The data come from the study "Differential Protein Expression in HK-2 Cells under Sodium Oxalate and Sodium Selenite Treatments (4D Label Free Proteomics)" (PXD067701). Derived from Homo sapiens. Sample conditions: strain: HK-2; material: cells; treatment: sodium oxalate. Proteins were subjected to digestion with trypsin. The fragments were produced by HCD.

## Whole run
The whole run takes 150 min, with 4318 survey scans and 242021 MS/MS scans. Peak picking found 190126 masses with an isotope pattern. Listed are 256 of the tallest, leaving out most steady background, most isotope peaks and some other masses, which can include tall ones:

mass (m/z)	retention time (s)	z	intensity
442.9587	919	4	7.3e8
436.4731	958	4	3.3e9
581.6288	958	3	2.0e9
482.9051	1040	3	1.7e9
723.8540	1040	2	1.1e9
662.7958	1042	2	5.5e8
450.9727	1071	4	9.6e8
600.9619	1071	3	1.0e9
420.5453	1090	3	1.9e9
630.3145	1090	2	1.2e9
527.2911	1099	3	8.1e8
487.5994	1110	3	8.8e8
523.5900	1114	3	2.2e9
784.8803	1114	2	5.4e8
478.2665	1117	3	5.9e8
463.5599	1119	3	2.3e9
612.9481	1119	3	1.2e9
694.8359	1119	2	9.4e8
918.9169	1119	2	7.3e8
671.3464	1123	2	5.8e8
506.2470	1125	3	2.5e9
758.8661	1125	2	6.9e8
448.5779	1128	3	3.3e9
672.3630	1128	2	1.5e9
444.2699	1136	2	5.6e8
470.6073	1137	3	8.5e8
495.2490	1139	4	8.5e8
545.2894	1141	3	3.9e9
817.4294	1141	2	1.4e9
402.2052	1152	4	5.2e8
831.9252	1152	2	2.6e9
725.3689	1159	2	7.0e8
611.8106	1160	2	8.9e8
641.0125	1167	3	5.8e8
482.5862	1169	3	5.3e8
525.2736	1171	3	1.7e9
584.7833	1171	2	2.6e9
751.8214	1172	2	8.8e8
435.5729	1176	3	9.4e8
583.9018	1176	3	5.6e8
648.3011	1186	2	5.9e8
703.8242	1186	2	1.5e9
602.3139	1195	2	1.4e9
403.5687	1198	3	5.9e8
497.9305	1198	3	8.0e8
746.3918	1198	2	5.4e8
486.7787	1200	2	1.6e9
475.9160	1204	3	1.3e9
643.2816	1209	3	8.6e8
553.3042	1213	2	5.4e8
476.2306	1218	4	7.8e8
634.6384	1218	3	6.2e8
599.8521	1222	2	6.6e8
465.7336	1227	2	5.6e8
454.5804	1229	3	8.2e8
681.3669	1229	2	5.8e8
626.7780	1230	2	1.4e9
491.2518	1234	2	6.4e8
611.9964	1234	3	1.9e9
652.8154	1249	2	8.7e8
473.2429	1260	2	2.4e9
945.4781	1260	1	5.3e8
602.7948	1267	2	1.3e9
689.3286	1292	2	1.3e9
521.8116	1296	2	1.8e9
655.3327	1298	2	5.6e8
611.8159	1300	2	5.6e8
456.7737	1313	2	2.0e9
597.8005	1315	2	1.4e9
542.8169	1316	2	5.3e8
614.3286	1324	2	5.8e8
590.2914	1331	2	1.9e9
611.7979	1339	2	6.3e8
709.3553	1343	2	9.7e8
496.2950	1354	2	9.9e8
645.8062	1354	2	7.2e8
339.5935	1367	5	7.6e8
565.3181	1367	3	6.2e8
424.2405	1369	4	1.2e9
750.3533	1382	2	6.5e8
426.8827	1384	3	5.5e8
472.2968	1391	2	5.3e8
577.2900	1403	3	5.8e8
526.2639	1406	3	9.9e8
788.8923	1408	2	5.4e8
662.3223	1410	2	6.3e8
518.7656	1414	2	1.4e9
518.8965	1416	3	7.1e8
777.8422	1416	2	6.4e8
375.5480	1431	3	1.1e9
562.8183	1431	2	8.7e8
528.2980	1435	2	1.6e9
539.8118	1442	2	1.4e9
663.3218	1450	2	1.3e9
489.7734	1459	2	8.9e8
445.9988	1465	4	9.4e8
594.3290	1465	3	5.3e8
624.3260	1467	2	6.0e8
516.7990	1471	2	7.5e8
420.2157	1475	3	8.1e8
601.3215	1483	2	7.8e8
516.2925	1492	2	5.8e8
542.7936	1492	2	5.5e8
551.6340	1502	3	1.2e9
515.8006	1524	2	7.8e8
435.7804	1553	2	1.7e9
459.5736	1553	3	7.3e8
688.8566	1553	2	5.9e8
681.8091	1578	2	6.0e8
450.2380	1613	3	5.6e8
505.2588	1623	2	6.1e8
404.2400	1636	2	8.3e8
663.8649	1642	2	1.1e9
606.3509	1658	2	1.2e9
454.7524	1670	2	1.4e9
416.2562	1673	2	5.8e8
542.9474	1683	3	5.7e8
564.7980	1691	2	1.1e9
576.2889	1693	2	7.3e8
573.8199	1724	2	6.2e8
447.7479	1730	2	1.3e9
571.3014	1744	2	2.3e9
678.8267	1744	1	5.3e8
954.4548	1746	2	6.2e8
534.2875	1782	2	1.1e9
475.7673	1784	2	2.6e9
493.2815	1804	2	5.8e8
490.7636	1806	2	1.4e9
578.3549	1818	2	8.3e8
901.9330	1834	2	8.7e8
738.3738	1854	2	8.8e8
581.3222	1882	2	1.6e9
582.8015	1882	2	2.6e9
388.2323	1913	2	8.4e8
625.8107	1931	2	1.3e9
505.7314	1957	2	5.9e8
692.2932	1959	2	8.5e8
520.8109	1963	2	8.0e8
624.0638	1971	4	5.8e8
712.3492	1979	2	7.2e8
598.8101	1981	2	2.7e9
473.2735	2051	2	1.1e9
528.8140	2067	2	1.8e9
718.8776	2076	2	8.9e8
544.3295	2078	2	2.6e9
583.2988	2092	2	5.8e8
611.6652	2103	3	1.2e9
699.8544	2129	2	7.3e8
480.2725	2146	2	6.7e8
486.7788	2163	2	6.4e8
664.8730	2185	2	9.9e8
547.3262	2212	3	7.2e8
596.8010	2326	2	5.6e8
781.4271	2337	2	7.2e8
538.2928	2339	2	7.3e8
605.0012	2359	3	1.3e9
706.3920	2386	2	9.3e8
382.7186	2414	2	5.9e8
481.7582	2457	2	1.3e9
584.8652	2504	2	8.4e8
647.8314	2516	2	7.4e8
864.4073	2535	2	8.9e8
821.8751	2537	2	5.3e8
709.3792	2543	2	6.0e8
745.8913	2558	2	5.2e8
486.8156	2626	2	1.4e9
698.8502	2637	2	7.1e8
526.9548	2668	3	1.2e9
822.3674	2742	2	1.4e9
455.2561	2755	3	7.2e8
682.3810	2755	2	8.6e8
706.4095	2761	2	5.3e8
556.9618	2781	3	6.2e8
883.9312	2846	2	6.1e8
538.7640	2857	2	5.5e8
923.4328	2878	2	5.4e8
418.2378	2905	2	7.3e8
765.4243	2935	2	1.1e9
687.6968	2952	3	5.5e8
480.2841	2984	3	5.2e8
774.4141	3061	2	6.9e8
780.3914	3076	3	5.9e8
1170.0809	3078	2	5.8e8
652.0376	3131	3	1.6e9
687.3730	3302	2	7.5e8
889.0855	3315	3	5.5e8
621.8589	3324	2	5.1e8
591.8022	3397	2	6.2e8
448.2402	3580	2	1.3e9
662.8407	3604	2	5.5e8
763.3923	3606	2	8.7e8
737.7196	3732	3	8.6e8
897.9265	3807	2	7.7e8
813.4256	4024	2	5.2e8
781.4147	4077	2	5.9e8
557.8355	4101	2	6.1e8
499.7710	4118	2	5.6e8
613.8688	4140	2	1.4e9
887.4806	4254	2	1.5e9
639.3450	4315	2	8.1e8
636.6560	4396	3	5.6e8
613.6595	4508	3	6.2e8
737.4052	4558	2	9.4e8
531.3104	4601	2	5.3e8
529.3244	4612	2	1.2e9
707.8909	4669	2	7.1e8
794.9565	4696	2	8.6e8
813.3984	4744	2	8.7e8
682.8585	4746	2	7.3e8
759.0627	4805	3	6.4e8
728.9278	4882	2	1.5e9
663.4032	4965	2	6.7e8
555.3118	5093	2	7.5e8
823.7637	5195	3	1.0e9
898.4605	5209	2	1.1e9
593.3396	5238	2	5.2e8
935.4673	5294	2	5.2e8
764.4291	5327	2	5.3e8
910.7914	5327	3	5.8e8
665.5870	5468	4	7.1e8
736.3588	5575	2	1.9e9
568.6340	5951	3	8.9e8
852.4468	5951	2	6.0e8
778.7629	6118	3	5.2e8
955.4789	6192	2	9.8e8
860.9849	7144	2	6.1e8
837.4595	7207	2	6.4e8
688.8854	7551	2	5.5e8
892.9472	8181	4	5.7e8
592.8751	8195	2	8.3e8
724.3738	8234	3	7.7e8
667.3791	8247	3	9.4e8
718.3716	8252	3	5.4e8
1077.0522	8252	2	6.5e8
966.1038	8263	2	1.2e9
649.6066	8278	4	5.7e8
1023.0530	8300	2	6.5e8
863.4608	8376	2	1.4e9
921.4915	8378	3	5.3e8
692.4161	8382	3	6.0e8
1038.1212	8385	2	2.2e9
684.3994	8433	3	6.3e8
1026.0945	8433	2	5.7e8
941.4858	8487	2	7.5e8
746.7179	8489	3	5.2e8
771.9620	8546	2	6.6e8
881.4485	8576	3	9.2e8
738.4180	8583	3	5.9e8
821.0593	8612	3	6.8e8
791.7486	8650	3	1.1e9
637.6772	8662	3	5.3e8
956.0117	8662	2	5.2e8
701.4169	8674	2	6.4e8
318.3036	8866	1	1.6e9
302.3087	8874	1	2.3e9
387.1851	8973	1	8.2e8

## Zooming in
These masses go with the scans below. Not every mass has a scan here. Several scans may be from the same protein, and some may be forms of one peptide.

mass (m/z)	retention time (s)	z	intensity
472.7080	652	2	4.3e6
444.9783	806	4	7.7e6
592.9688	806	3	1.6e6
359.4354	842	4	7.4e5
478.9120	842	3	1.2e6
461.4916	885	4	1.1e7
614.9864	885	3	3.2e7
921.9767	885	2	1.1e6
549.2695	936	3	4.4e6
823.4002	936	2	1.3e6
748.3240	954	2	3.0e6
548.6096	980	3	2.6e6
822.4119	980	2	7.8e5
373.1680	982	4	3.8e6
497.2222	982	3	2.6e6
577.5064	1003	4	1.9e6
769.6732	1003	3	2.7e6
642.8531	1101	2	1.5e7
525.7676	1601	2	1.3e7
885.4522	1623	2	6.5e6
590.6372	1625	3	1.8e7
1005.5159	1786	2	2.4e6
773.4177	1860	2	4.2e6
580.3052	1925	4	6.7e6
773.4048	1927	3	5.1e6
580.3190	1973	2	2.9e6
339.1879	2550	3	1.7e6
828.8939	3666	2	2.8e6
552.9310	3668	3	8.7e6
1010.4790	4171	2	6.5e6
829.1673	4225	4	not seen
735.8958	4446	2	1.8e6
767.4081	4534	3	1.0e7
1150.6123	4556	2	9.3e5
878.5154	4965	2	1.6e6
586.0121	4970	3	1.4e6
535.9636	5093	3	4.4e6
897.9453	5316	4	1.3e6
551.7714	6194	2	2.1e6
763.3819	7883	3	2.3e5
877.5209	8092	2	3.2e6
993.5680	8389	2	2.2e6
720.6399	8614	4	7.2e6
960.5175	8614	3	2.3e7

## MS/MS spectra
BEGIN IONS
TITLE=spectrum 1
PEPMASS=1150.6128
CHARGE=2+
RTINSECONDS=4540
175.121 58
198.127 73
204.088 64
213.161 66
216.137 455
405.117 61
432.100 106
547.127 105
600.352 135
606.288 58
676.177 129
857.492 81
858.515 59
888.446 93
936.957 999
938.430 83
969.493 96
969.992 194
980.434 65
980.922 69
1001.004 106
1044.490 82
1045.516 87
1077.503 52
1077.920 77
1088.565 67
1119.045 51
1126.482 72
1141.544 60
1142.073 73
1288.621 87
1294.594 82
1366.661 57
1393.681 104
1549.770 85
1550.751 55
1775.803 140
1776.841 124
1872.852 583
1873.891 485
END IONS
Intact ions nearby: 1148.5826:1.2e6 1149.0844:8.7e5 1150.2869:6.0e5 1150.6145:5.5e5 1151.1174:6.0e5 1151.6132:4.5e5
Best candidate: VLSKPPEGVVSEVEMLSSQER
Match probability: 90%
Protein: A-kinase anchor protein 12 (AKAP12, Q02952)
Interpreted peaks: 175.121 [y1], 213.161 [b2], 606.288 [y5], 888.446 [y16^2], 936.957 [y17^2], 1001.004 [y18^2], 1142.073 [parent-17^2], 1294.594 [y11], 1393.681 [y12], 1549.770 [y14]

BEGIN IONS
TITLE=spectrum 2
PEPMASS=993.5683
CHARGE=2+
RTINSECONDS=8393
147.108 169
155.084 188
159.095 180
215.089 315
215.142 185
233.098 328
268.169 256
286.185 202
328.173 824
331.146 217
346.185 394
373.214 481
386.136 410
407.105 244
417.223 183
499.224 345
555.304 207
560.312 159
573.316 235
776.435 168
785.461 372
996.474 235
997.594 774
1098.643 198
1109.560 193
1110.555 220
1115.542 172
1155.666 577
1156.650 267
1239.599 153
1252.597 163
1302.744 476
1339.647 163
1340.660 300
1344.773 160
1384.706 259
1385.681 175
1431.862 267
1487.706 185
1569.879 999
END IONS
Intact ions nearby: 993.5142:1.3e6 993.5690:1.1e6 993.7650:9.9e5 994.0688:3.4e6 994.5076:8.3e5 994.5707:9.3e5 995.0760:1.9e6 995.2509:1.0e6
Best candidate: MTIAPGLFGTPLLTSLPEK
Match probability: 99%
Protein: 3-hydroxyacyl-CoA dehydrogenase type-2 (HSD17B10, Q99714)
Interpreted peaks: 155.084 [int(PG)], 215.089 [b2-18], 215.142 [int(TI)], 233.098 [b2], 268.169 [int(PGL)], 328.173 [b3-18], 346.185 [b3], 373.214 [y3], 417.223 [b4], 555.304 [y5-18], 573.316 [y5], 776.435 [y15-18^2], 785.461 [y15^2], 997.594 [y9], 1098.643 [y10], 1155.666 [y11], 1302.744 [y12], 1569.879 [y15]

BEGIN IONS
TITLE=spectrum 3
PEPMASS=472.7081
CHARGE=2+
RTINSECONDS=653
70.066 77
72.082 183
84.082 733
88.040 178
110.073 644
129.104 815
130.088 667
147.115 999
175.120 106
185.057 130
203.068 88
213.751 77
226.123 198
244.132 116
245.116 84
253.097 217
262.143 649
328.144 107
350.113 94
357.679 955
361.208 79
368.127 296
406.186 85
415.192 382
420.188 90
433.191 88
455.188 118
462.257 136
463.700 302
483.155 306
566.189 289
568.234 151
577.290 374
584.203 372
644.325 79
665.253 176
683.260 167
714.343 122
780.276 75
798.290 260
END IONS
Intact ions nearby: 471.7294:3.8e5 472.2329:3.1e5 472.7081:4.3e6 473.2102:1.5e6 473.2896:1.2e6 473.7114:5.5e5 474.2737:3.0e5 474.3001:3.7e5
Best candidate: DDHDTVDK
Match probability: 99%
Protein: Heterogeneous nuclear ribonucleoprotein A3 (HNRNPA3, P51991)
Interpreted peaks: 72.082 [imm. V], 84.082 [imm. K-17], 88.040 [a1], 110.073 [imm. H], 129.104 [y1-18], 130.088 [y1-17], 147.115 [y1], 203.068 [a2], 244.132 [y2-18], 245.116 [y2-17], 253.097 [int(DH)], 262.143 [y2], 350.113 [b3-18], 357.679 [y6^2], 361.208 [y3], 368.127 [b3], 406.186 [y7-18^2], 415.192 [y7^2], 462.257 [y4], 463.700 [parent-18^2], 483.155 [b4], 566.189 [b5-18], 577.290 [y5], 584.203 [b5], 665.253 [b6-18], 683.260 [b6], 714.343 [y6], 780.276 [b7-18], 798.290 [b7]

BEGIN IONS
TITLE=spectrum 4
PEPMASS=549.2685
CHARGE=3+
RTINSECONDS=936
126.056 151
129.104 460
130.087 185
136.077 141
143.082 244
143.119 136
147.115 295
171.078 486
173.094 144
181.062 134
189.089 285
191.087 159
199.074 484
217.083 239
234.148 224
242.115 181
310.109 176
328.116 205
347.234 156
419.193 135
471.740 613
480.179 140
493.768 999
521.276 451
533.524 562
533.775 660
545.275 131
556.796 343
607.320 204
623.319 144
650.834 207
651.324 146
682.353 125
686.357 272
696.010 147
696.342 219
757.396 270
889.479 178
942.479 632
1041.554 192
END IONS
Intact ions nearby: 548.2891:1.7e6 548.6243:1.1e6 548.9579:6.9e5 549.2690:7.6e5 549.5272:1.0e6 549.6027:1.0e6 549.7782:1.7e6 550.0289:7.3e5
Best candidate: ESESTAVGQAHSDISK
Match probability: 99%
Protein: A-kinase anchor protein 12 (AKAP12, Q02952)
Interpreted peaks: 129.104 [y1-18], 130.087 [y1-17], 147.115 [y1], 173.094 [int(TA)], 189.089 [a2], 199.074 [b2-18], 217.083 [b2], 234.148 [y2], 328.116 [b3-18], 347.234 [y3], 471.740 [y9^2], 521.276 [y10^2], 556.796 [y11^2], 607.320 [y12^2], 650.834 [y13^2], 686.357 [y6], 757.396 [y7], 942.479 [y9], 1041.554 [y10]

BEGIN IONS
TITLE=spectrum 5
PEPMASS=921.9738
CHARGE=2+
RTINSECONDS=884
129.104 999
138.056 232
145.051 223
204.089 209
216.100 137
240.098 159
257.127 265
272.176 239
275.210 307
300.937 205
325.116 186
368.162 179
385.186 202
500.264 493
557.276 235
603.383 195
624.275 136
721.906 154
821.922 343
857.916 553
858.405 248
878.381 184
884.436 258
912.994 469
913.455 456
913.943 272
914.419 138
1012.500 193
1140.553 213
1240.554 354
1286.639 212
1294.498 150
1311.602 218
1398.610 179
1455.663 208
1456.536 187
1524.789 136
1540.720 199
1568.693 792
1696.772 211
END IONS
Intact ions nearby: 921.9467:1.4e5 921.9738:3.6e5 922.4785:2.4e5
Best candidate: AEAERPEEQAEASGLKK
Match probability: 90%
Protein: A-kinase anchor protein 12 (AKAP12, Q02952)
Interpreted peaks: 129.104 [y1-18], 216.100 [int(ASG)], 275.210 [y2], 557.276 [b5], 603.383 [y6], 821.922 [y15^2], 913.455 [parent-17^2], 1240.554 [b11], 1286.639 [y12], 1311.602 [b12], 1398.610 [b13], 1455.663 [b14], 1540.720 [a15], 1568.693 [b15]

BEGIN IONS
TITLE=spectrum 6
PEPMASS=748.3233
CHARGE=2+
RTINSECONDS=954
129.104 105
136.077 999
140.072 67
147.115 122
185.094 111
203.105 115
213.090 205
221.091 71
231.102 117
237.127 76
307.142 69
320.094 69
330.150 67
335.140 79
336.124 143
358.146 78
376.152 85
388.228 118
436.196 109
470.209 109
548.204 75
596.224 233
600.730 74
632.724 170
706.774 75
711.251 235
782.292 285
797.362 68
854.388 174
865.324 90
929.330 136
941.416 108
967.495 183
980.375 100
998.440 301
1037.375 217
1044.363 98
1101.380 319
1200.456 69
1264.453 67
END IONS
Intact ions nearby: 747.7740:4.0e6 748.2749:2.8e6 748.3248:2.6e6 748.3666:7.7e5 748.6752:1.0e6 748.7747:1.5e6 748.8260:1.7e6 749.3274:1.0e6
Best candidate: YGGGYGSGGGSGGYGSR
Match probability: 90%
Protein: Heterogeneous nuclear ribonucleoprotein A3 (HNRNPA3, P51991)
Interpreted peaks: 136.077 [imm. Y], 221.091 [b2], 307.142 [a4], 335.140 [b4], 797.362 [y9], 854.388 [y10], 941.416 [y11], 998.440 [y12]

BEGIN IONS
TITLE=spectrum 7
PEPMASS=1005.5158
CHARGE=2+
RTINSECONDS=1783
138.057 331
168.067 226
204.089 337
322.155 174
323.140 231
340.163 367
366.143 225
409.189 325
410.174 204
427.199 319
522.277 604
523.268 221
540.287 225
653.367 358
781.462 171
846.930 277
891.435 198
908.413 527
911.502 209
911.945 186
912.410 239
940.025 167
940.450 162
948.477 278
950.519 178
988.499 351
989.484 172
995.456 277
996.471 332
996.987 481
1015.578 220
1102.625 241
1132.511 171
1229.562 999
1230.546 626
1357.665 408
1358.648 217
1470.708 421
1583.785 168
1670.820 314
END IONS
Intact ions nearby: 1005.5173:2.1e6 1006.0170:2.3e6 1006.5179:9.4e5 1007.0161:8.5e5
Best candidate: NPQSILKPHSPTYNDEGL
Match probability: 99%
Protein: Ubiquinol-cytochrome c reductase complex assembly factor 1 (UQCC1, Q9NVA1)
Interpreted peaks: 322.155 [b3-18], 323.140 [b3-17], 340.163 [b3], 409.189 [b4-18], 410.174 [b4-17], 427.199 [b4], 522.277 [b5-18], 540.287 [b5], 653.367 [b6], 781.462 [b7], 846.930 [b15^2], 891.435 [y16-17^2], 908.413 [y8], 948.477 [y17^2], 995.456 [y9], 996.987 [parent-17^2], 1015.578 [b9], 1102.625 [b10], 1132.511 [y10], 1229.562 [y11], 1357.665 [y12], 1470.708 [y13], 1583.785 [y14], 1670.820 [y15]

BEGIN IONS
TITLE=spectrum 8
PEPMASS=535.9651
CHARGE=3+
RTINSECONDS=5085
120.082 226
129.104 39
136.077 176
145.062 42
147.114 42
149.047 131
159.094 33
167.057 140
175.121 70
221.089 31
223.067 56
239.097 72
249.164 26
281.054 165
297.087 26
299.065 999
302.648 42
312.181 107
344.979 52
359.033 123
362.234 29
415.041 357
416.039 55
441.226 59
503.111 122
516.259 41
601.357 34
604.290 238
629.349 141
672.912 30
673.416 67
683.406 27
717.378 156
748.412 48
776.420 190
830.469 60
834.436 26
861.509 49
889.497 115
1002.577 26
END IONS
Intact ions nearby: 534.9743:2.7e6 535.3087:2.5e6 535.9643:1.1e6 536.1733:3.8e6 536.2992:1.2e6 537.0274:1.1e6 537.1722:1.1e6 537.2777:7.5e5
Best candidate: DRPFLFLIYEHR
Match probability: 99%
Protein: Heparin cofactor 2 (SERPIND1, P05546)
Interpreted peaks: 120.082 [imm. F], 136.077 [imm. Y], 175.121 [y1], 302.648 [y4^2], 312.181 [y2], 441.226 [y3], 516.259 [b4], 604.290 [y4], 629.349 [b5], 717.378 [y5], 776.420 [b6], 830.469 [y6], 861.509 [a7], 889.497 [b7], 1002.577 [b8]

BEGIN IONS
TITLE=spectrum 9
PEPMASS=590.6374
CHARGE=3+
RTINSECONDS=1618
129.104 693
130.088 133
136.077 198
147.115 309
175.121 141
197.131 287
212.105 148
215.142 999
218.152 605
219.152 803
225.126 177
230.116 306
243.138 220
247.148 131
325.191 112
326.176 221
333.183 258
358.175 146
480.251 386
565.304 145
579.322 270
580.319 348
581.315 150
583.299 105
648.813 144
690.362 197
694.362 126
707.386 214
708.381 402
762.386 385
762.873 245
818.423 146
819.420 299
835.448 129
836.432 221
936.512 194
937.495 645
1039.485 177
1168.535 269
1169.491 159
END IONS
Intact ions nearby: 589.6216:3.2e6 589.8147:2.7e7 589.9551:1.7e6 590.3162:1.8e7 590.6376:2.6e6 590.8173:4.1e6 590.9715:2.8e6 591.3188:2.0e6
Best candidate: FVGGIKEDTEEYNLR
Match probability: 90%
Protein: Heterogeneous nuclear ribonucleoprotein A3 (HNRNPA3, P51991)
Interpreted peaks: 136.077 [imm. Y], 175.121 [y1], 219.152 [a2], 247.148 [b2], 648.813 [y10^2], 694.362 [y5], 762.386 [y13^2], 1039.485 [y8], 1168.535 [y9]

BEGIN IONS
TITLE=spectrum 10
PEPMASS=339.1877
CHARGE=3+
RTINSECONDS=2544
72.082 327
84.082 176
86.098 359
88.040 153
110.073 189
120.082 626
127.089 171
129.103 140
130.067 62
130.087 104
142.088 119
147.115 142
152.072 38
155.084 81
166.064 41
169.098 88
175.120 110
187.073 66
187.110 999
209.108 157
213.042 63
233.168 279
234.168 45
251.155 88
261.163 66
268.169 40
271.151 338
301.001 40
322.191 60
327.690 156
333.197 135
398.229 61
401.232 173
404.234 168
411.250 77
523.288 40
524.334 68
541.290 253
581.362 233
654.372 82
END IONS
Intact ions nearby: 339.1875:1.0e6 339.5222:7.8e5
Best candidate: DVFLHAWK
Match probability: 99%
Protein: Endoplasmic reticulum mannosyl-oligosaccharide 1,2-alpha-mannosidase (MAN1B1, Q9UKM7)
Interpreted peaks: 72.082 [imm. V], 84.082 [imm. K-17], 86.098 [imm. L/I], 88.040 [a1], 110.073 [imm. H], 120.082 [imm. F], 129.103 [y1-18], 130.087 [y1-17], 147.115 [y1], 187.110 [a2], 209.108 [int(HA)], 233.168 [int(FL-28)], 251.155 [int(LH)], 261.163 [int(FL)], 271.151 [y4^2], 322.191 [int(LHA)], 327.690 [y5^2], 333.197 [y2], 401.232 [y6^2], 404.234 [y3], 523.288 [y4-18], 541.290 [y4], 654.372 [y5]

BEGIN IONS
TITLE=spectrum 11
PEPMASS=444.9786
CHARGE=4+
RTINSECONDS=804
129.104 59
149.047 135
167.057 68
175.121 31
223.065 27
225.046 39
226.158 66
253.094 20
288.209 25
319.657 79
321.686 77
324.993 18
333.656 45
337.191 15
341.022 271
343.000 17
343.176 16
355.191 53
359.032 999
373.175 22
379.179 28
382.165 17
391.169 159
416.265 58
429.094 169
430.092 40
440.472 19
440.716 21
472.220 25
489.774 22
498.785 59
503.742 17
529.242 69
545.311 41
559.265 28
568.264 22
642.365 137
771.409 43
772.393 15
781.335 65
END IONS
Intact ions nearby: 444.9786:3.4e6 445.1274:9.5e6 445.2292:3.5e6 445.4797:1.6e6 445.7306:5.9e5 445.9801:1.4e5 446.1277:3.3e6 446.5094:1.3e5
Best candidate: RGEEGHDPKEPEQLR
Match probability: 99%
Protein: Heterogeneous nuclear ribonucleoprotein A3 (HNRNPA3, P51991)
Interpreted peaks: 175.121 [y1], 288.209 [y2], 321.686 [y5^2], 333.656 [b6^2], 343.176 [b3], 379.179 [b10^3], 382.165 [b7-18^2], 391.169 [b7^2], 416.265 [y3], 440.472 [parent-18^4], 440.716 [parent-17^4], 472.220 [b4], 489.774 [y8-18^2], 498.785 [y8^2], 503.742 [b9^2], 529.242 [b5], 545.311 [y4], 559.265 [b10-18^2], 568.264 [b10^2], 642.365 [y5], 771.409 [y6], 781.335 [b7]

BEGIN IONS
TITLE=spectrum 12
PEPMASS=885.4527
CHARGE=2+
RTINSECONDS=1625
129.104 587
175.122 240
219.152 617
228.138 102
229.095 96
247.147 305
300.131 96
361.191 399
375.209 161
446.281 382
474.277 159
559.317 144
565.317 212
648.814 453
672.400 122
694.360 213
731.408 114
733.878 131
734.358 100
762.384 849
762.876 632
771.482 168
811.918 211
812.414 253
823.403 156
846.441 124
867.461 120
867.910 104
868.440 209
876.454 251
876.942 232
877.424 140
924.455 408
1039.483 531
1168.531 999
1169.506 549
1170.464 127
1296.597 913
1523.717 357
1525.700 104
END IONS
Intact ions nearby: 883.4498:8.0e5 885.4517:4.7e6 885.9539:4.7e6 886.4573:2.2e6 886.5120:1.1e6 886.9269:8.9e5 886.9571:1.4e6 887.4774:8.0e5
Same neutral mass as scan 9, at another charge and at about the same time. Shared peaks include that scan's b2, y1, y5, y8, y9, y10^2 and y13^2.
Best candidate: FVGGIKEDTEEYNLR
Match probability: 99%
Protein: Heterogeneous nuclear ribonucleoprotein A3 (HNRNPA3, P51991)
Interpreted peaks: 175.122 [y1], 219.152 [a2], 228.138 [int(NL)], 247.147 [b2], 361.191 [b4], 446.281 [a5], 474.277 [b5], 565.317 [y4], 648.814 [y10^2], 694.360 [y5], 731.408 [b7], 733.878 [y12^2], 762.384 [y13^2], 811.918 [y14^2], 812.414 [y14^2 M+1], 823.403 [y6], 846.441 [b8], 876.454 [parent-18^2], 876.942 [parent-17^2], 924.455 [y7], 1039.483 [y8], 1168.531 [y9]

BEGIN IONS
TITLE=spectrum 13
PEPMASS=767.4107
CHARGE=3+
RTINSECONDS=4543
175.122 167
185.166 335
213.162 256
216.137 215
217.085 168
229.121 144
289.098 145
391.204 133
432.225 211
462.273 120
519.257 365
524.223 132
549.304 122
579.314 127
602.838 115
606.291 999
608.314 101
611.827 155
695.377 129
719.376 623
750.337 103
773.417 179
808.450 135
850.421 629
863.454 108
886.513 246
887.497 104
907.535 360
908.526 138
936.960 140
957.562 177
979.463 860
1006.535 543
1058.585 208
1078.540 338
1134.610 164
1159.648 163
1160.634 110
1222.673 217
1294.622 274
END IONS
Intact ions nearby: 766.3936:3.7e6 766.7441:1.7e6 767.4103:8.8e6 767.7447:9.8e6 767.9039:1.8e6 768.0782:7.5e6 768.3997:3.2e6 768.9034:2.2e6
Same neutral mass as scan 1, in a different charge state and at about the same time. Recurring here: that scan's b2, y1, y5, y11 and y17^2.
Best candidate: VLSKPPEGVVSEVEMLSSQER
Match probability: 99%
Protein: A-kinase anchor protein 12 (AKAP12, Q02952)
Interpreted peaks: 175.122 [y1], 185.166 [a2], 213.162 [b2], 216.137 [int(SK)], 217.085 [int(SE)], 229.121 [int(EV)], 432.225 [y3], 519.257 [y4], 602.838 [b12-18^2], 606.291 [y5], 719.376 [y6], 808.450 [b8], 850.421 [y7], 907.535 [b9], 936.960 [y17^2], 979.463 [y8], 1078.540 [y9], 1222.673 [b12], 1294.622 [y11]

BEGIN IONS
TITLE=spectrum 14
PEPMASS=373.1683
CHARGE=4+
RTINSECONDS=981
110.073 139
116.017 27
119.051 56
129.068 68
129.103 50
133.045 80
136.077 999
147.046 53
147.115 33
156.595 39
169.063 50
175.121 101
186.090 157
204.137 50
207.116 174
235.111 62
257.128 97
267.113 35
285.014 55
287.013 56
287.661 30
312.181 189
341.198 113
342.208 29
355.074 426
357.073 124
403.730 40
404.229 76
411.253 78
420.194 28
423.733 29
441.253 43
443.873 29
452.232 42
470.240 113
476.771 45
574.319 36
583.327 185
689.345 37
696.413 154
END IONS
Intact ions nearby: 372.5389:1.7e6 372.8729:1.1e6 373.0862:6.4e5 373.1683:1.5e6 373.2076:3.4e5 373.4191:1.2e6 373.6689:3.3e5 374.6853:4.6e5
Best candidate: C(cam)PNHYEDYVHR
Match probability: 99%
Protein: Probable ATP-dependent RNA helicase DDX46 (DDX46, Q7L014)
Interpreted peaks: 110.073 [imm. H], 133.045 [a1], 136.077 [imm. Y], 156.595 [y2^2], 175.121 [y1], 287.661 [y4^2], 312.181 [y2], 411.253 [y3], 443.873 [y10^3], 574.319 [y4], 689.345 [y5]

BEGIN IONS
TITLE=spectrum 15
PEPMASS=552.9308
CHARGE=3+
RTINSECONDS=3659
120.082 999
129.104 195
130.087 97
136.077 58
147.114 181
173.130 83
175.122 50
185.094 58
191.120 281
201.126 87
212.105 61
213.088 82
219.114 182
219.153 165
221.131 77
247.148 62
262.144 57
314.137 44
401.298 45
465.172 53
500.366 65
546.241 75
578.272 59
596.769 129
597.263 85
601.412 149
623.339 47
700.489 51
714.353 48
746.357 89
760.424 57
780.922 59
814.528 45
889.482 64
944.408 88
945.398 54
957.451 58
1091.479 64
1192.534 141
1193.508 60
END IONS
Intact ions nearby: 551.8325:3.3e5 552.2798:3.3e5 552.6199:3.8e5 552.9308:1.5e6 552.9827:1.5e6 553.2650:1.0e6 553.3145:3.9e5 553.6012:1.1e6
Against scan 3, the neutral mass is about 712.37 Da heavier. Recurring here: scan 3's y1, y2 and y6.
Best candidate: FAFVTFDDHDTVDK
Match probability: 99%
Protein: Heterogeneous nuclear ribonucleoprotein A3 (HNRNPA3, P51991)
Interpreted peaks: 120.082 [imm. F], 129.104 [y1-18], 130.087 [y1-17], 147.114 [y1], 173.130 [int(VT-28)], 191.120 [a2], 201.126 [int(VT)], 219.114 [b2], 219.153 [int(FV-28)], 247.148 [int(FV)], 262.144 [y2], 546.241 [y9^2], 596.769 [y10^2], 714.353 [y6], 746.357 [y13-18^2], 944.408 [y8], 1091.479 [y9], 1192.534 [y10]

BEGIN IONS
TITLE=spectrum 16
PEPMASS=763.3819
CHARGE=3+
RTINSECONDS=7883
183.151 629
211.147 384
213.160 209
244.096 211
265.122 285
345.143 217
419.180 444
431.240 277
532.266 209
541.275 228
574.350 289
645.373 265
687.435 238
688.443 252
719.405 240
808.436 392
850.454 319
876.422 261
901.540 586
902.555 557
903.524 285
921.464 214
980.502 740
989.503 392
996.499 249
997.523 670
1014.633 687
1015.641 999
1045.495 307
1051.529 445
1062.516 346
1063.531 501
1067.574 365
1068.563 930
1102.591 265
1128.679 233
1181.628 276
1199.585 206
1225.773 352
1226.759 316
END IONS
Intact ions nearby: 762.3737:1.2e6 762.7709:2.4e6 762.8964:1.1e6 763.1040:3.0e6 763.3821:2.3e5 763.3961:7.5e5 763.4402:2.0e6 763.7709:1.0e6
Best candidate: SSDESC(cam)LVVLFAGDYTIANAR
Match probability: 60%
Other possibilities: none of these, 40%
Protein: Protein XRP2 (RP2, O75695), if the peptide is right
Interpreted peaks: 431.240 [y4], 645.373 [y6], 808.436 [y7], 1051.529 [y10]

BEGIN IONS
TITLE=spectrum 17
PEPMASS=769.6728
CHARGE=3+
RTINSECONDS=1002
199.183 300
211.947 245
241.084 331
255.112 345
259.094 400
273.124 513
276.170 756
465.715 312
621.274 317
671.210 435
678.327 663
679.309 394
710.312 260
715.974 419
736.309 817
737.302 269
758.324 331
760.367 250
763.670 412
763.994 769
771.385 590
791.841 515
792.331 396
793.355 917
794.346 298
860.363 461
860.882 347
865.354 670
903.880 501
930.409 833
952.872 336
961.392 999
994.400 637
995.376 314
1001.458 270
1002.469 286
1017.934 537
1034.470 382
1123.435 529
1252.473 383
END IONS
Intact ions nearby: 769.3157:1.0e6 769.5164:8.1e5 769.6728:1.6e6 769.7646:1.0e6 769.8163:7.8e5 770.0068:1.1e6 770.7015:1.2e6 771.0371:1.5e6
Best candidate: GSQIDSHSSNSNYHDSWETR
Match probability: 90%
Protein: Zinc finger CCCH domain-containing protein 13 (ZC3H13, Q5T200)
Interpreted peaks: 255.112 [b3-18], 273.124 [b3], 276.170 [y2], 465.715 [y7^2], 678.327 [y5], 763.670 [parent-18^3], 763.994 [parent-17^3], 791.841 [y13^2], 793.355 [y6], 794.346 [b8-18], 860.363 [y14^2], 903.880 [y15^2], 930.409 [y7], 952.872 [y16-17^2], 961.392 [y16^2], 1017.934 [y17^2]

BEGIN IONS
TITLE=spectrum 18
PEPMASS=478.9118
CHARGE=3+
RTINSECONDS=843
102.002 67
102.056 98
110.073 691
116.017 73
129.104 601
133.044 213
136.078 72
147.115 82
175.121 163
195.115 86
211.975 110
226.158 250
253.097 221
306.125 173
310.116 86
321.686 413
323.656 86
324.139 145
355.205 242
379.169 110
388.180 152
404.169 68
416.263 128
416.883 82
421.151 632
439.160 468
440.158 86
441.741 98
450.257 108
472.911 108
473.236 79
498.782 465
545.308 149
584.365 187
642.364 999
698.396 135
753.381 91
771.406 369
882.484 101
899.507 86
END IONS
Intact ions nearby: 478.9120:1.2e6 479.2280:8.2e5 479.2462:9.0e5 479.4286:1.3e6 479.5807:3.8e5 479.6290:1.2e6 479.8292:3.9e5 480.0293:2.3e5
Compared with scan 11, this peptide measures about 342.17 Da lighter. The peaks in common include scan 11's y1, y3, y4, y5, y5^2, y6 and y8^2. Shifted by that mass: that scan's b7 to 439.160 (b4 here).
Best candidate: EGHDPKEPEQLR
Match probability: 99%
Protein: Heterogeneous nuclear ribonucleoprotein A3 (HNRNPA3, P51991)
Interpreted peaks: 102.056 [a1], 110.073 [imm. H], 175.121 [y1], 226.158 [int(PK)], 253.097 [int(HD)], 306.125 [b3-18], 310.116 [int(GHD)], 321.686 [y5^2], 323.656 [b6-18^2], 324.139 [b3], 388.180 [b7-18^2], 416.263 [y3], 421.151 [b4-18], 439.160 [b4], 441.741 [y7-17^2], 450.257 [y7^2], 472.911 [parent-18^3], 473.236 [parent-17^3], 498.782 [y8^2], 545.308 [y4], 642.364 [y5], 771.406 [y6], 882.484 [y7-17], 899.507 [y7]

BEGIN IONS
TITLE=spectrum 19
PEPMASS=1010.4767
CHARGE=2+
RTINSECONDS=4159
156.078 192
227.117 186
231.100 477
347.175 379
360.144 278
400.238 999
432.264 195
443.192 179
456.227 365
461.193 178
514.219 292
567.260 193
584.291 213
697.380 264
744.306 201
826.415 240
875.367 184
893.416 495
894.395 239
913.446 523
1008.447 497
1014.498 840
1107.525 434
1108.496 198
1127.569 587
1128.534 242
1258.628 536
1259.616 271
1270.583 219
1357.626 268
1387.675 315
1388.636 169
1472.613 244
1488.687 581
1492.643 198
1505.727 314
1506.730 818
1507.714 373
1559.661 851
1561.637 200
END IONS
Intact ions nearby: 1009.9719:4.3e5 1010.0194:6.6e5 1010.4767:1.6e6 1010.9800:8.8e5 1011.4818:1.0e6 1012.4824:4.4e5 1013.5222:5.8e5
Best candidate: TEETATEMLTSELQTQAH
Match probability: 99%
Protein: A-kinase anchor protein 12 (AKAP12, Q02952)
Interpreted peaks: 156.078 [y1], 227.117 [y2], 231.100 [b2], 360.144 [b3], 456.227 [y4], 461.193 [b4], 514.219 [b5-18], 567.260 [y5-17], 584.291 [y5], 697.380 [y6], 744.306 [b7-18], 826.415 [y7], 875.367 [b8-18], 913.446 [y8], 1014.498 [y9], 1127.569 [y10], 1258.628 [y11], 1387.675 [y12]

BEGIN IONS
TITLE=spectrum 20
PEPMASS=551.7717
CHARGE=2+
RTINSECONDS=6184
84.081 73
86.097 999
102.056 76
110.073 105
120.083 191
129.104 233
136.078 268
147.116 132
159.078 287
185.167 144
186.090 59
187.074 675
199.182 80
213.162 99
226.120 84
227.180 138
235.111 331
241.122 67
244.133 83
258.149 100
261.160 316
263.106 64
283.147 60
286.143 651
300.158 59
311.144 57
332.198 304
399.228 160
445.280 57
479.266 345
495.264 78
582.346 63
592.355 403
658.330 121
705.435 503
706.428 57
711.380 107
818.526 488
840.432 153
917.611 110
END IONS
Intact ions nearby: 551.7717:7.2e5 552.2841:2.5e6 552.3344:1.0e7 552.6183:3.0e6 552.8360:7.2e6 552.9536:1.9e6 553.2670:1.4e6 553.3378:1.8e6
Best candidate: DFEEFFLR
Match probability: 50%
Other possibilities: none of these, 50%
Protein: Ubiquinol-cytochrome c reductase complex assembly factor 1 (UQCC1, Q9NVA1), if the peptide is right
Interpreted peaks: 86.097 [imm. L/I], 102.056 [imm. E], 120.083 [imm. F], 235.111 [a2], 263.106 [b2], 582.346 [y4], 711.380 [y5], 840.432 [y6]

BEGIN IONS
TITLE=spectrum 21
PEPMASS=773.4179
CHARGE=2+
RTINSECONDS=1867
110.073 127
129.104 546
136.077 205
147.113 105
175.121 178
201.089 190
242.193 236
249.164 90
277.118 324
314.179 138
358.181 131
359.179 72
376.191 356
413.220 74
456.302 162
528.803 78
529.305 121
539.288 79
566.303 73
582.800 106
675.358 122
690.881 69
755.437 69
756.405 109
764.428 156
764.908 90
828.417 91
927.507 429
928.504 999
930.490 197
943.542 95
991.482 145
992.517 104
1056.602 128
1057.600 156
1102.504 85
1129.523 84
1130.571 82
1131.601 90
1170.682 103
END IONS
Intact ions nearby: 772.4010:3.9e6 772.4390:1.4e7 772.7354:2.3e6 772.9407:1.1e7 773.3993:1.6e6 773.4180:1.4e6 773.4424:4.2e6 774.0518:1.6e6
Best candidate: VPHNYGLVLYENK
Match probability: 45%
Other possibilities: ASAAEAVRSSTSRPR, 5%; none of these, 50%
Different peptides fit this precursor.
Protein: Protein Niban 2 (NIBAN2, Q96TA1), if the peptide is right
Interpreted peaks for the first candidate: 110.073 [imm. H], 129.104 [y1-18], 136.077 [imm. Y], 147.113 [y1], 675.358 [y11^2], 764.908 [parent-17^2]

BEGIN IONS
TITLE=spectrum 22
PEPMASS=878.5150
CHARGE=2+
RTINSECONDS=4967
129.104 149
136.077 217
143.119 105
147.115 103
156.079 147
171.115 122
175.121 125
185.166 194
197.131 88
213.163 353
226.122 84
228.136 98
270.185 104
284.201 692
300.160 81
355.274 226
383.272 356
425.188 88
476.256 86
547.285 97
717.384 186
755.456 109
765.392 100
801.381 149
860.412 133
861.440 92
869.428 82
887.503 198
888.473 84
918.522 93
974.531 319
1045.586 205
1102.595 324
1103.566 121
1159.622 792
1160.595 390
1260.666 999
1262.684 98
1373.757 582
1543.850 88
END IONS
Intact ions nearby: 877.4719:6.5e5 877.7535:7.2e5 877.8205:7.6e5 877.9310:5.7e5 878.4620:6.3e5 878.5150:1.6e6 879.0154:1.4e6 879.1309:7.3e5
Best candidate: LVAVITGGASGLGLATAER
Match probability: 99%
Protein: 3-hydroxyacyl-CoA dehydrogenase type-2 (HSD17B10, Q99714)
Interpreted peaks: 143.119 [int(VA-28)], 171.115 [int(VA)], 175.121 [y1], 185.166 [a2], 213.163 [b2], 228.136 [int(GLG)], 270.185 [int(VAV)], 284.201 [b3], 355.274 [a4], 383.272 [b4], 476.256 [y4], 547.285 [y5], 717.384 [y7], 887.503 [y9], 974.531 [y10], 1045.586 [y11], 1102.595 [y12], 1159.622 [y13], 1260.666 [y14], 1373.757 [y15], 1543.850 [y17]

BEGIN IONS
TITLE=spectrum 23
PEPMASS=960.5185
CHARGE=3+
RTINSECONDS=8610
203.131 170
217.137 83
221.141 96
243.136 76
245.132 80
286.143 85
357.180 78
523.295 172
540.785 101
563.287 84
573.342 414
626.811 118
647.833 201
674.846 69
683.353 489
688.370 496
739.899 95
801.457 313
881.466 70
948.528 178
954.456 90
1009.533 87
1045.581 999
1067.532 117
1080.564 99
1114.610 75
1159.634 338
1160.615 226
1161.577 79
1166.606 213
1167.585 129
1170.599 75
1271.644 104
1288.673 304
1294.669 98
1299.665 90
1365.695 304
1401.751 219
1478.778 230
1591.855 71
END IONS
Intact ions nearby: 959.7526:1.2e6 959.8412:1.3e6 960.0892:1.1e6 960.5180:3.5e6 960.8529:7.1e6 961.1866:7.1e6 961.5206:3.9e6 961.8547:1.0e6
Best candidate: LGDPAEYAHLVQAIIENPFLN(deam)GEVIR
Match probability: 90%
Protein: 3-hydroxyacyl-CoA dehydrogenase type-2 (HSD17B10, Q99714)
Interpreted peaks: 217.137 [int(PF-28)], 243.136 [int(IE)], 245.132 [int(PF)], 286.143 [b3], 357.180 [int(IEN)], 523.295 [y9^2], 573.342 [y5], 647.833 [b12^2], 674.846 [b13-17^2], 683.353 [b13^2], 688.370 [y6], 739.899 [b14^2], 801.457 [y7], 948.528 [y8], 1045.581 [y9], 1067.532 [b10], 1159.634 [y10], 1166.606 [b11], 1271.644 [y11-17], 1288.673 [y11], 1294.669 [b12], 1365.695 [b13], 1401.751 [y12], 1478.778 [b14], 1591.855 [b15]

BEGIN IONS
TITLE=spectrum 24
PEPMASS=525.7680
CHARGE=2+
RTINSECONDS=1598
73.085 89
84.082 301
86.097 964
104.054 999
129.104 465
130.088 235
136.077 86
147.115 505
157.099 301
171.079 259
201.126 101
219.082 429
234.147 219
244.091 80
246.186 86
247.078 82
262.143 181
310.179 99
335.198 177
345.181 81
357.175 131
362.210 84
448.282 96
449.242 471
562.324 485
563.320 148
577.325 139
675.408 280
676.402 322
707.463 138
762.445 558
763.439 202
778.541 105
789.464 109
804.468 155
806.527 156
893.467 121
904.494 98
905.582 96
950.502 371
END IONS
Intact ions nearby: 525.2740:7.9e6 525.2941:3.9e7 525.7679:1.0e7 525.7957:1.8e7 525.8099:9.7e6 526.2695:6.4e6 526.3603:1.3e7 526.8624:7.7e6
Best candidate: DMDQIITSK
Match probability: 99%
Protein: Protein Niban 2 (NIBAN2, Q96TA1)
Interpreted peaks: 84.082 [imm. K-17], 86.097 [imm. L/I], 104.054 [imm. M], 129.104 [y1-18], 130.088 [y1-17], 147.115 [y1], 219.082 [a2], 234.147 [y2], 247.078 [b2], 335.198 [y3], 448.282 [y4]

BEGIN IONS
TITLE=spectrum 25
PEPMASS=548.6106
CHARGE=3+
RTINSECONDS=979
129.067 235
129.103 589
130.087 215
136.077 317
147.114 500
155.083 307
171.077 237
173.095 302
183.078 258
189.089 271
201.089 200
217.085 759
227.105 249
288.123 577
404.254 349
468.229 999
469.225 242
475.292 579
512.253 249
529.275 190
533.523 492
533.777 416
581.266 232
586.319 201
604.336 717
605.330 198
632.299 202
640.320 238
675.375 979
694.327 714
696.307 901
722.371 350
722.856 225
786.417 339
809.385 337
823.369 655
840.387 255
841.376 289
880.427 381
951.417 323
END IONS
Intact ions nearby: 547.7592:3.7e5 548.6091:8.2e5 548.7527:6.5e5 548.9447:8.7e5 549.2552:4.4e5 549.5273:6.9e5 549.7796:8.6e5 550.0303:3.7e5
Best candidate: EAERPEEQAEASGLK
Match probability: 99%
Protein: A-kinase anchor protein 12 (AKAP12, Q02952)
Interpreted peaks: 129.103 [y1-18], 130.087 [y1-17], 147.114 [y1], 173.095 [a2], 183.078 [b2-18], 201.089 [b2], 227.105 [int(PE)], 288.123 [int(EAS)], 404.254 [y4], 468.229 [b4-18], 475.292 [y5], 512.253 [int(ERPE)], 586.319 [y6-18], 604.336 [y6], 675.375 [y7], 694.327 [b6-18], 722.371 [y13^2], 823.369 [b7-18], 841.376 [b7], 951.417 [b8-18]

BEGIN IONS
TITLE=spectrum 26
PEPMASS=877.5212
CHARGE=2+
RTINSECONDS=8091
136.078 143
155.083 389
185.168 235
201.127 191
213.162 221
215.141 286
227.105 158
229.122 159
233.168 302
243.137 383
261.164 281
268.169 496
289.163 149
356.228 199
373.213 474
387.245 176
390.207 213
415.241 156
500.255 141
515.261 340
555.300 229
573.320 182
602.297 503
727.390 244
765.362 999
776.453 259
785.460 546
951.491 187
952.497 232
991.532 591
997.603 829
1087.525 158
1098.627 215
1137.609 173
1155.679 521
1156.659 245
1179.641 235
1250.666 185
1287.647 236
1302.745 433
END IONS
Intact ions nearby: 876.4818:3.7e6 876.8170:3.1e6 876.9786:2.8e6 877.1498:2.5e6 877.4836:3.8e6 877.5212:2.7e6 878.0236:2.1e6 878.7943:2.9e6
Relative to scan 2, the neutral mass is about 232.09 Da lighter. Recurring here: that scan's y3, y5, y9, y11, y12 and y15^2.
Best candidate: IAPGLFGTPLLTSLPEK
Match probability: 90%
Protein: 3-hydroxyacyl-CoA dehydrogenase type-2 (HSD17B10, Q99714)
Interpreted peaks: 268.169 [int(PGL)], 373.213 [y3], 415.241 [int(PGLF)], 573.320 [y5], 776.453 [y15-18^2], 785.460 [y15^2], 997.603 [y9], 1155.679 [y11], 1302.745 [y12]

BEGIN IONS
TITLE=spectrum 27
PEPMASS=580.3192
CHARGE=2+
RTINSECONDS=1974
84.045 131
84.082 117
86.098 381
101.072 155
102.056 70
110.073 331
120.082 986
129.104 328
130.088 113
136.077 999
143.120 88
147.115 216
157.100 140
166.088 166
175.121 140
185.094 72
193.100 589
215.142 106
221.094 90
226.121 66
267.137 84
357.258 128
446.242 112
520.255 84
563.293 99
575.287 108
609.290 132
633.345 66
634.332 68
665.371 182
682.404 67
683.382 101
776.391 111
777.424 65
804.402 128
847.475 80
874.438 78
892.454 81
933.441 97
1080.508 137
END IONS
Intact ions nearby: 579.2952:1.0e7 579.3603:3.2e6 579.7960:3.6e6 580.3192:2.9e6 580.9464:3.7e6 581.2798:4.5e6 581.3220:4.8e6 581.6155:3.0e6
Best candidate: SPQTLLAGMNK
Match probability: 85%
Other possibilities: none of these, 15%
Protein: ATP-binding cassette sub-family E member 1 (ABCE1, P61221)
Interpreted peaks: 84.045 [imm. Q-17], 84.082 [imm. K-17], 86.098 [imm. L/I], 101.072 [imm. Q], 129.104 [y1-18], 130.088 [y1-17], 147.115 [y1], 157.100 [a2], 185.094 [b2], 520.255 [y5], 633.345 [y6], 847.475 [y8]

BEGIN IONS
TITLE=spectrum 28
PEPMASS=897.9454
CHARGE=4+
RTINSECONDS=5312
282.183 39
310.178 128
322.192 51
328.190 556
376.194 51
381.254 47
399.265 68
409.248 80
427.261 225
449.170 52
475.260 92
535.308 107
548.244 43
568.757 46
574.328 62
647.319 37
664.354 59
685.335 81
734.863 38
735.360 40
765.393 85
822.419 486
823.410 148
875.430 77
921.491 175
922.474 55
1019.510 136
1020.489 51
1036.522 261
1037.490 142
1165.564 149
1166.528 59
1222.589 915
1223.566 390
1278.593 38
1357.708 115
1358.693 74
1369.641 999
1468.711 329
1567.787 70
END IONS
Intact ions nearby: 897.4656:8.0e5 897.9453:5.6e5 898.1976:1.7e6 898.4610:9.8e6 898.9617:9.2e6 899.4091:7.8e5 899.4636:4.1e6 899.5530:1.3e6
Best candidate: HQQEQEAEGVAAPADPEMVTLPLQPSSTMGQVGR
Match probability: 60%
Other possibilities: none of these, 40%
Protein: Bcl-2 homologous antagonist/killer (BAK1, Q16611), if the peptide is right
Interpreted peaks: 568.757 [b10^2], 1019.510 [y10], 1278.593 [b12], 1357.708 [y13]

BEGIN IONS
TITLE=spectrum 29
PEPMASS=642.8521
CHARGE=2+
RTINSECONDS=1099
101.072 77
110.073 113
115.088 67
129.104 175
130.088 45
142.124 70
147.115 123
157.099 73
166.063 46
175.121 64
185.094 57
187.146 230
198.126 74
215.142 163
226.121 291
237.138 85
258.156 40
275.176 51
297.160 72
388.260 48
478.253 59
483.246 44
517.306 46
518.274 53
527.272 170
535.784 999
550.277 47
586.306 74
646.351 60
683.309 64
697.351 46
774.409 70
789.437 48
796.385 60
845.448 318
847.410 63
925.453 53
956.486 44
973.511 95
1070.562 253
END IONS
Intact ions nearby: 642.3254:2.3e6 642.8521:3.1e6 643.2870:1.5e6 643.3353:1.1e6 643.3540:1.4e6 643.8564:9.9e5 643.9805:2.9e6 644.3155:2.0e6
Best candidate: ITPQAQEELQK
Match probability: 99%
Protein: A-kinase anchor protein 12 (AKAP12, Q02952)
Interpreted peaks: 101.072 [imm. Q], 129.104 [y1-18], 130.088 [y1-17], 147.115 [y1], 187.146 [a2], 198.126 [int(PQ-28)], 215.142 [b2], 226.121 [int(PQ)], 275.176 [y2], 297.160 [int(PQA)], 388.260 [y3], 478.253 [y8-18^2], 517.306 [y4], 527.272 [y9-17^2], 535.784 [y9^2], 586.306 [y10^2], 646.351 [y5], 683.309 [int(PQAQEE)], 774.409 [y6], 845.448 [y7], 956.486 [y8-17], 973.511 [y8], 1070.562 [y9]

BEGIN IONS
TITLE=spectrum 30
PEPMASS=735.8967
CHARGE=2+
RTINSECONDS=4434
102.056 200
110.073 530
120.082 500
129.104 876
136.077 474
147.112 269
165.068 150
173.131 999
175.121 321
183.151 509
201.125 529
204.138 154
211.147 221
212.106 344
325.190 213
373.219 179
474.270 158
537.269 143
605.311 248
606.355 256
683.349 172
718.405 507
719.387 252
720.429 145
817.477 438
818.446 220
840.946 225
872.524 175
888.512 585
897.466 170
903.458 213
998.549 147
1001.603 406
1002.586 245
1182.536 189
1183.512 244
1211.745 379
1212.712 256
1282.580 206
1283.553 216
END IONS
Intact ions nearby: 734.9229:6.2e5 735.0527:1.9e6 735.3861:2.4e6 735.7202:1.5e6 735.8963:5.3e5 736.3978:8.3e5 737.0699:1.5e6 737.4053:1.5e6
Best candidate: EGEGPIAVIMTPTR
Match probability: 90%
Protein: Probable ATP-dependent RNA helicase DDX46 (DDX46, Q7L014)
Interpreted peaks: 102.056 [a1], 175.121 [y1], 373.219 [y3], 474.270 [y4], 605.311 [y5], 718.405 [y6], 817.477 [y7], 888.512 [y8], 1001.603 [y9]

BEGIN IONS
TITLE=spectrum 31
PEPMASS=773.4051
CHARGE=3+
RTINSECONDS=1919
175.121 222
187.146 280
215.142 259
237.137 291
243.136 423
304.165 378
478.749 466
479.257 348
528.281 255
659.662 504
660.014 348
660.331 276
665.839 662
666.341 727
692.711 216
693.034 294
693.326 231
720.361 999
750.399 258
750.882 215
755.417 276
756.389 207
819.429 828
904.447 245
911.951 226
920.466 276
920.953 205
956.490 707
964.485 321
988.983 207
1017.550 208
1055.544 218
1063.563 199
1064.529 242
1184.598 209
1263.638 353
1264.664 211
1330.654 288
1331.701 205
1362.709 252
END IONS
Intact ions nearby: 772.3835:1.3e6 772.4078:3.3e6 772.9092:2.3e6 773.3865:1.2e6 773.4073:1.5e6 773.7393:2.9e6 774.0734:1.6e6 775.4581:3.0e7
Best candidate: IEVHQEEVVAEVHVSTVEER
Match probability: 99%
Protein: A-kinase anchor protein 12 (AKAP12, Q02952)
Interpreted peaks: 175.121 [y1], 215.142 [a2], 237.137 [int(VH)], 243.136 [b2], 304.165 [y2], 478.749 [y8^2], 528.281 [y9^2], 720.361 [y6], 819.429 [y7], 911.951 [y16-17^2], 920.466 [y16^2], 956.490 [y8], 964.485 [b8], 1063.563 [b9], 1184.598 [y10], 1263.638 [b11], 1362.709 [b12]

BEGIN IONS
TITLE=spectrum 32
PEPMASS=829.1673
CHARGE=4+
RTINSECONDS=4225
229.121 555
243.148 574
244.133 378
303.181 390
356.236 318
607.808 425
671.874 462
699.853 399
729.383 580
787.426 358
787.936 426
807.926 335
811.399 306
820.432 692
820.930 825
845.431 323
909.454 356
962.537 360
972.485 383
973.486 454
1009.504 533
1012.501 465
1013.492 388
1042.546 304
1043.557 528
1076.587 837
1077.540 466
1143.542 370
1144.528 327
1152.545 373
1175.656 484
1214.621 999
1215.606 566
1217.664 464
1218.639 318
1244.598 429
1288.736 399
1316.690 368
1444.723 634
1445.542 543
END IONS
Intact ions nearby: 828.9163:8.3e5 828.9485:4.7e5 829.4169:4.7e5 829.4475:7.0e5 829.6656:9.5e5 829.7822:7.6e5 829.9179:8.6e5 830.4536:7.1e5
Best candidate: VELPSEEQVSGSQGPSEEKPAPLATEVFDEK
Match probability: 60%
Other possibilities: none of these, 40%
Protein: A-kinase anchor protein 12 (AKAP12, Q02952), if the peptide is right
Interpreted peaks: 229.121 [b2], 972.485 [y18^2], 1143.542 [y22-17^2], 1215.606 [b24-17^2], 1316.690 [y12]

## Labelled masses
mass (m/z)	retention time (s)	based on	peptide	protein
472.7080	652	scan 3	DDHDTVDK	HNRNPA3
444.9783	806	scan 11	RGEEGHDPKEPEQLR	HNRNPA3
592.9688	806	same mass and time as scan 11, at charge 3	RGEEGHDPKEPEQLR	HNRNPA3
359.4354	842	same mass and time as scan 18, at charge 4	EGHDPKEPEQLR	HNRNPA3
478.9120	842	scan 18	EGHDPKEPEQLR	HNRNPA3
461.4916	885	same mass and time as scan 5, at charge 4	AEAERPEEQAEASGLKK	AKAP12
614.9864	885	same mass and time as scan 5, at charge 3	AEAERPEEQAEASGLKK	AKAP12
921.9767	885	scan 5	AEAERPEEQAEASGLKK	AKAP12
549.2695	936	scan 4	ESESTAVGQAHSDISK	AKAP12
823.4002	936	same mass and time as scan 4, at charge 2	ESESTAVGQAHSDISK	AKAP12
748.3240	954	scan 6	YGGGYGSGGGSGGYGSR	HNRNPA3
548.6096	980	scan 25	EAERPEEQAEASGLK	AKAP12
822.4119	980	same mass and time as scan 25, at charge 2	EAERPEEQAEASGLK	AKAP12
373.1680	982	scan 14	C(cam)PNHYEDYVHR	DDX46
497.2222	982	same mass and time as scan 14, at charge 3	C(cam)PNHYEDYVHR	DDX46
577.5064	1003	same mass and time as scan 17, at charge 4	GSQIDSHSSNSNYHDSWETR	ZC3H13
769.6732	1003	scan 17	GSQIDSHSSNSNYHDSWETR	ZC3H13
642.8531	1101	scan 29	ITPQAQEELQK	AKAP12
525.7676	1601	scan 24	DMDQIITSK	NIBAN2
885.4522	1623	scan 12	FVGGIKEDTEEYNLR	HNRNPA3
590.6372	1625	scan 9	FVGGIKEDTEEYNLR	HNRNPA3
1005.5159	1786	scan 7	NPQSILKPHSPTYNDEGL	UQCC1
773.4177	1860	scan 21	VPHNYGLVLYENK (only a guess)	NIBAN2, if the peptide is right
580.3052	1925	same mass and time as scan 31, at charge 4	IEVHQEEVVAEVHVSTVEER	AKAP12
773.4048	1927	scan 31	IEVHQEEVVAEVHVSTVEER	AKAP12
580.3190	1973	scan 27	SPQTLLAGMNK	ABCE1
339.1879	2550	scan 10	DVFLHAWK	MAN1B1
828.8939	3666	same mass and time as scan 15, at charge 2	FAFVTFDDHDTVDK	HNRNPA3
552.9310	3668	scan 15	FAFVTFDDHDTVDK	HNRNPA3
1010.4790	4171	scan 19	TEETATEMLTSELQTQAH	AKAP12
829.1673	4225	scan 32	VELPSEEQVSGSQGPSEEKPAPLATEVFDEK (uncertain)	AKAP12, if the peptide is right
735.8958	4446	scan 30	EGEGPIAVIMTPTR	DDX46
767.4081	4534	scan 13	VLSKPPEGVVSEVEMLSSQER	AKAP12
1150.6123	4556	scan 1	VLSKPPEGVVSEVEMLSSQER	AKAP12
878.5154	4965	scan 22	LVAVITGGASGLGLATAER	HSD17B10
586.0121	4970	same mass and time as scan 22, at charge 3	LVAVITGGASGLGLATAER	HSD17B10
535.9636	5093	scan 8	DRPFLFLIYEHR	SERPIND1
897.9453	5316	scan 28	HQQEQEAEGVAAPADPEMVTLPLQPSSTMGQVGR (uncertain)	BAK1, if the peptide is right
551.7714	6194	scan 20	DFEEFFLR (only a guess)	UQCC1, if the peptide is right
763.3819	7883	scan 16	SSDESC(cam)LVVLFAGDYTIANAR (uncertain)	RP2, if the peptide is right
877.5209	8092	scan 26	IAPGLFGTPLLTSLPEK	HSD17B10
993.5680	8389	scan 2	MTIAPGLFGTPLLTSLPEK	HSD17B10
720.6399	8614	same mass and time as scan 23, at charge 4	LGDPAEYAHLVQAIIENPFLN(deam)GEVIR	HSD17B10
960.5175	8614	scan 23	LGDPAEYAHLVQAIIENPFLN(deam)GEVIR	HSD17B10

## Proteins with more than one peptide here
- Scans 1, 4, 5, 13, 19, 25, 29 and 31: 7 peptides of A-kinase anchor protein 12 (AKAP12, Q02952). These scans cover residues 408-427, 488-508, 1072-1088, 1564-1581, 1617-1632 and 1759-1769 of its 1782 residues. Scan 32 may belong here too.
- Scans 2, 22, 23 and 26: 4 peptides of 3-hydroxyacyl-CoA dehydrogenase type-2 (HSD17B10, Q99714). These scans cover residues 11-29, 194-212 and 227-252 of its 261 residues.
- Scans 3, 6, 9, 11, 12, 15 and 18: 6 peptides of Heterogeneous nuclear ribonucleoprotein A3 (HNRNPA3, P51991). These scans cover residues 21-35, 129-143, 169-182 and 360-376 of its 378 residues.
- Scans 14 and 30: 2 peptides of Probable ATP-dependent RNA helicase DDX46 (DDX46, Q7L014). These scans cover residues 442-455 and 696-706 of its 1031 residues.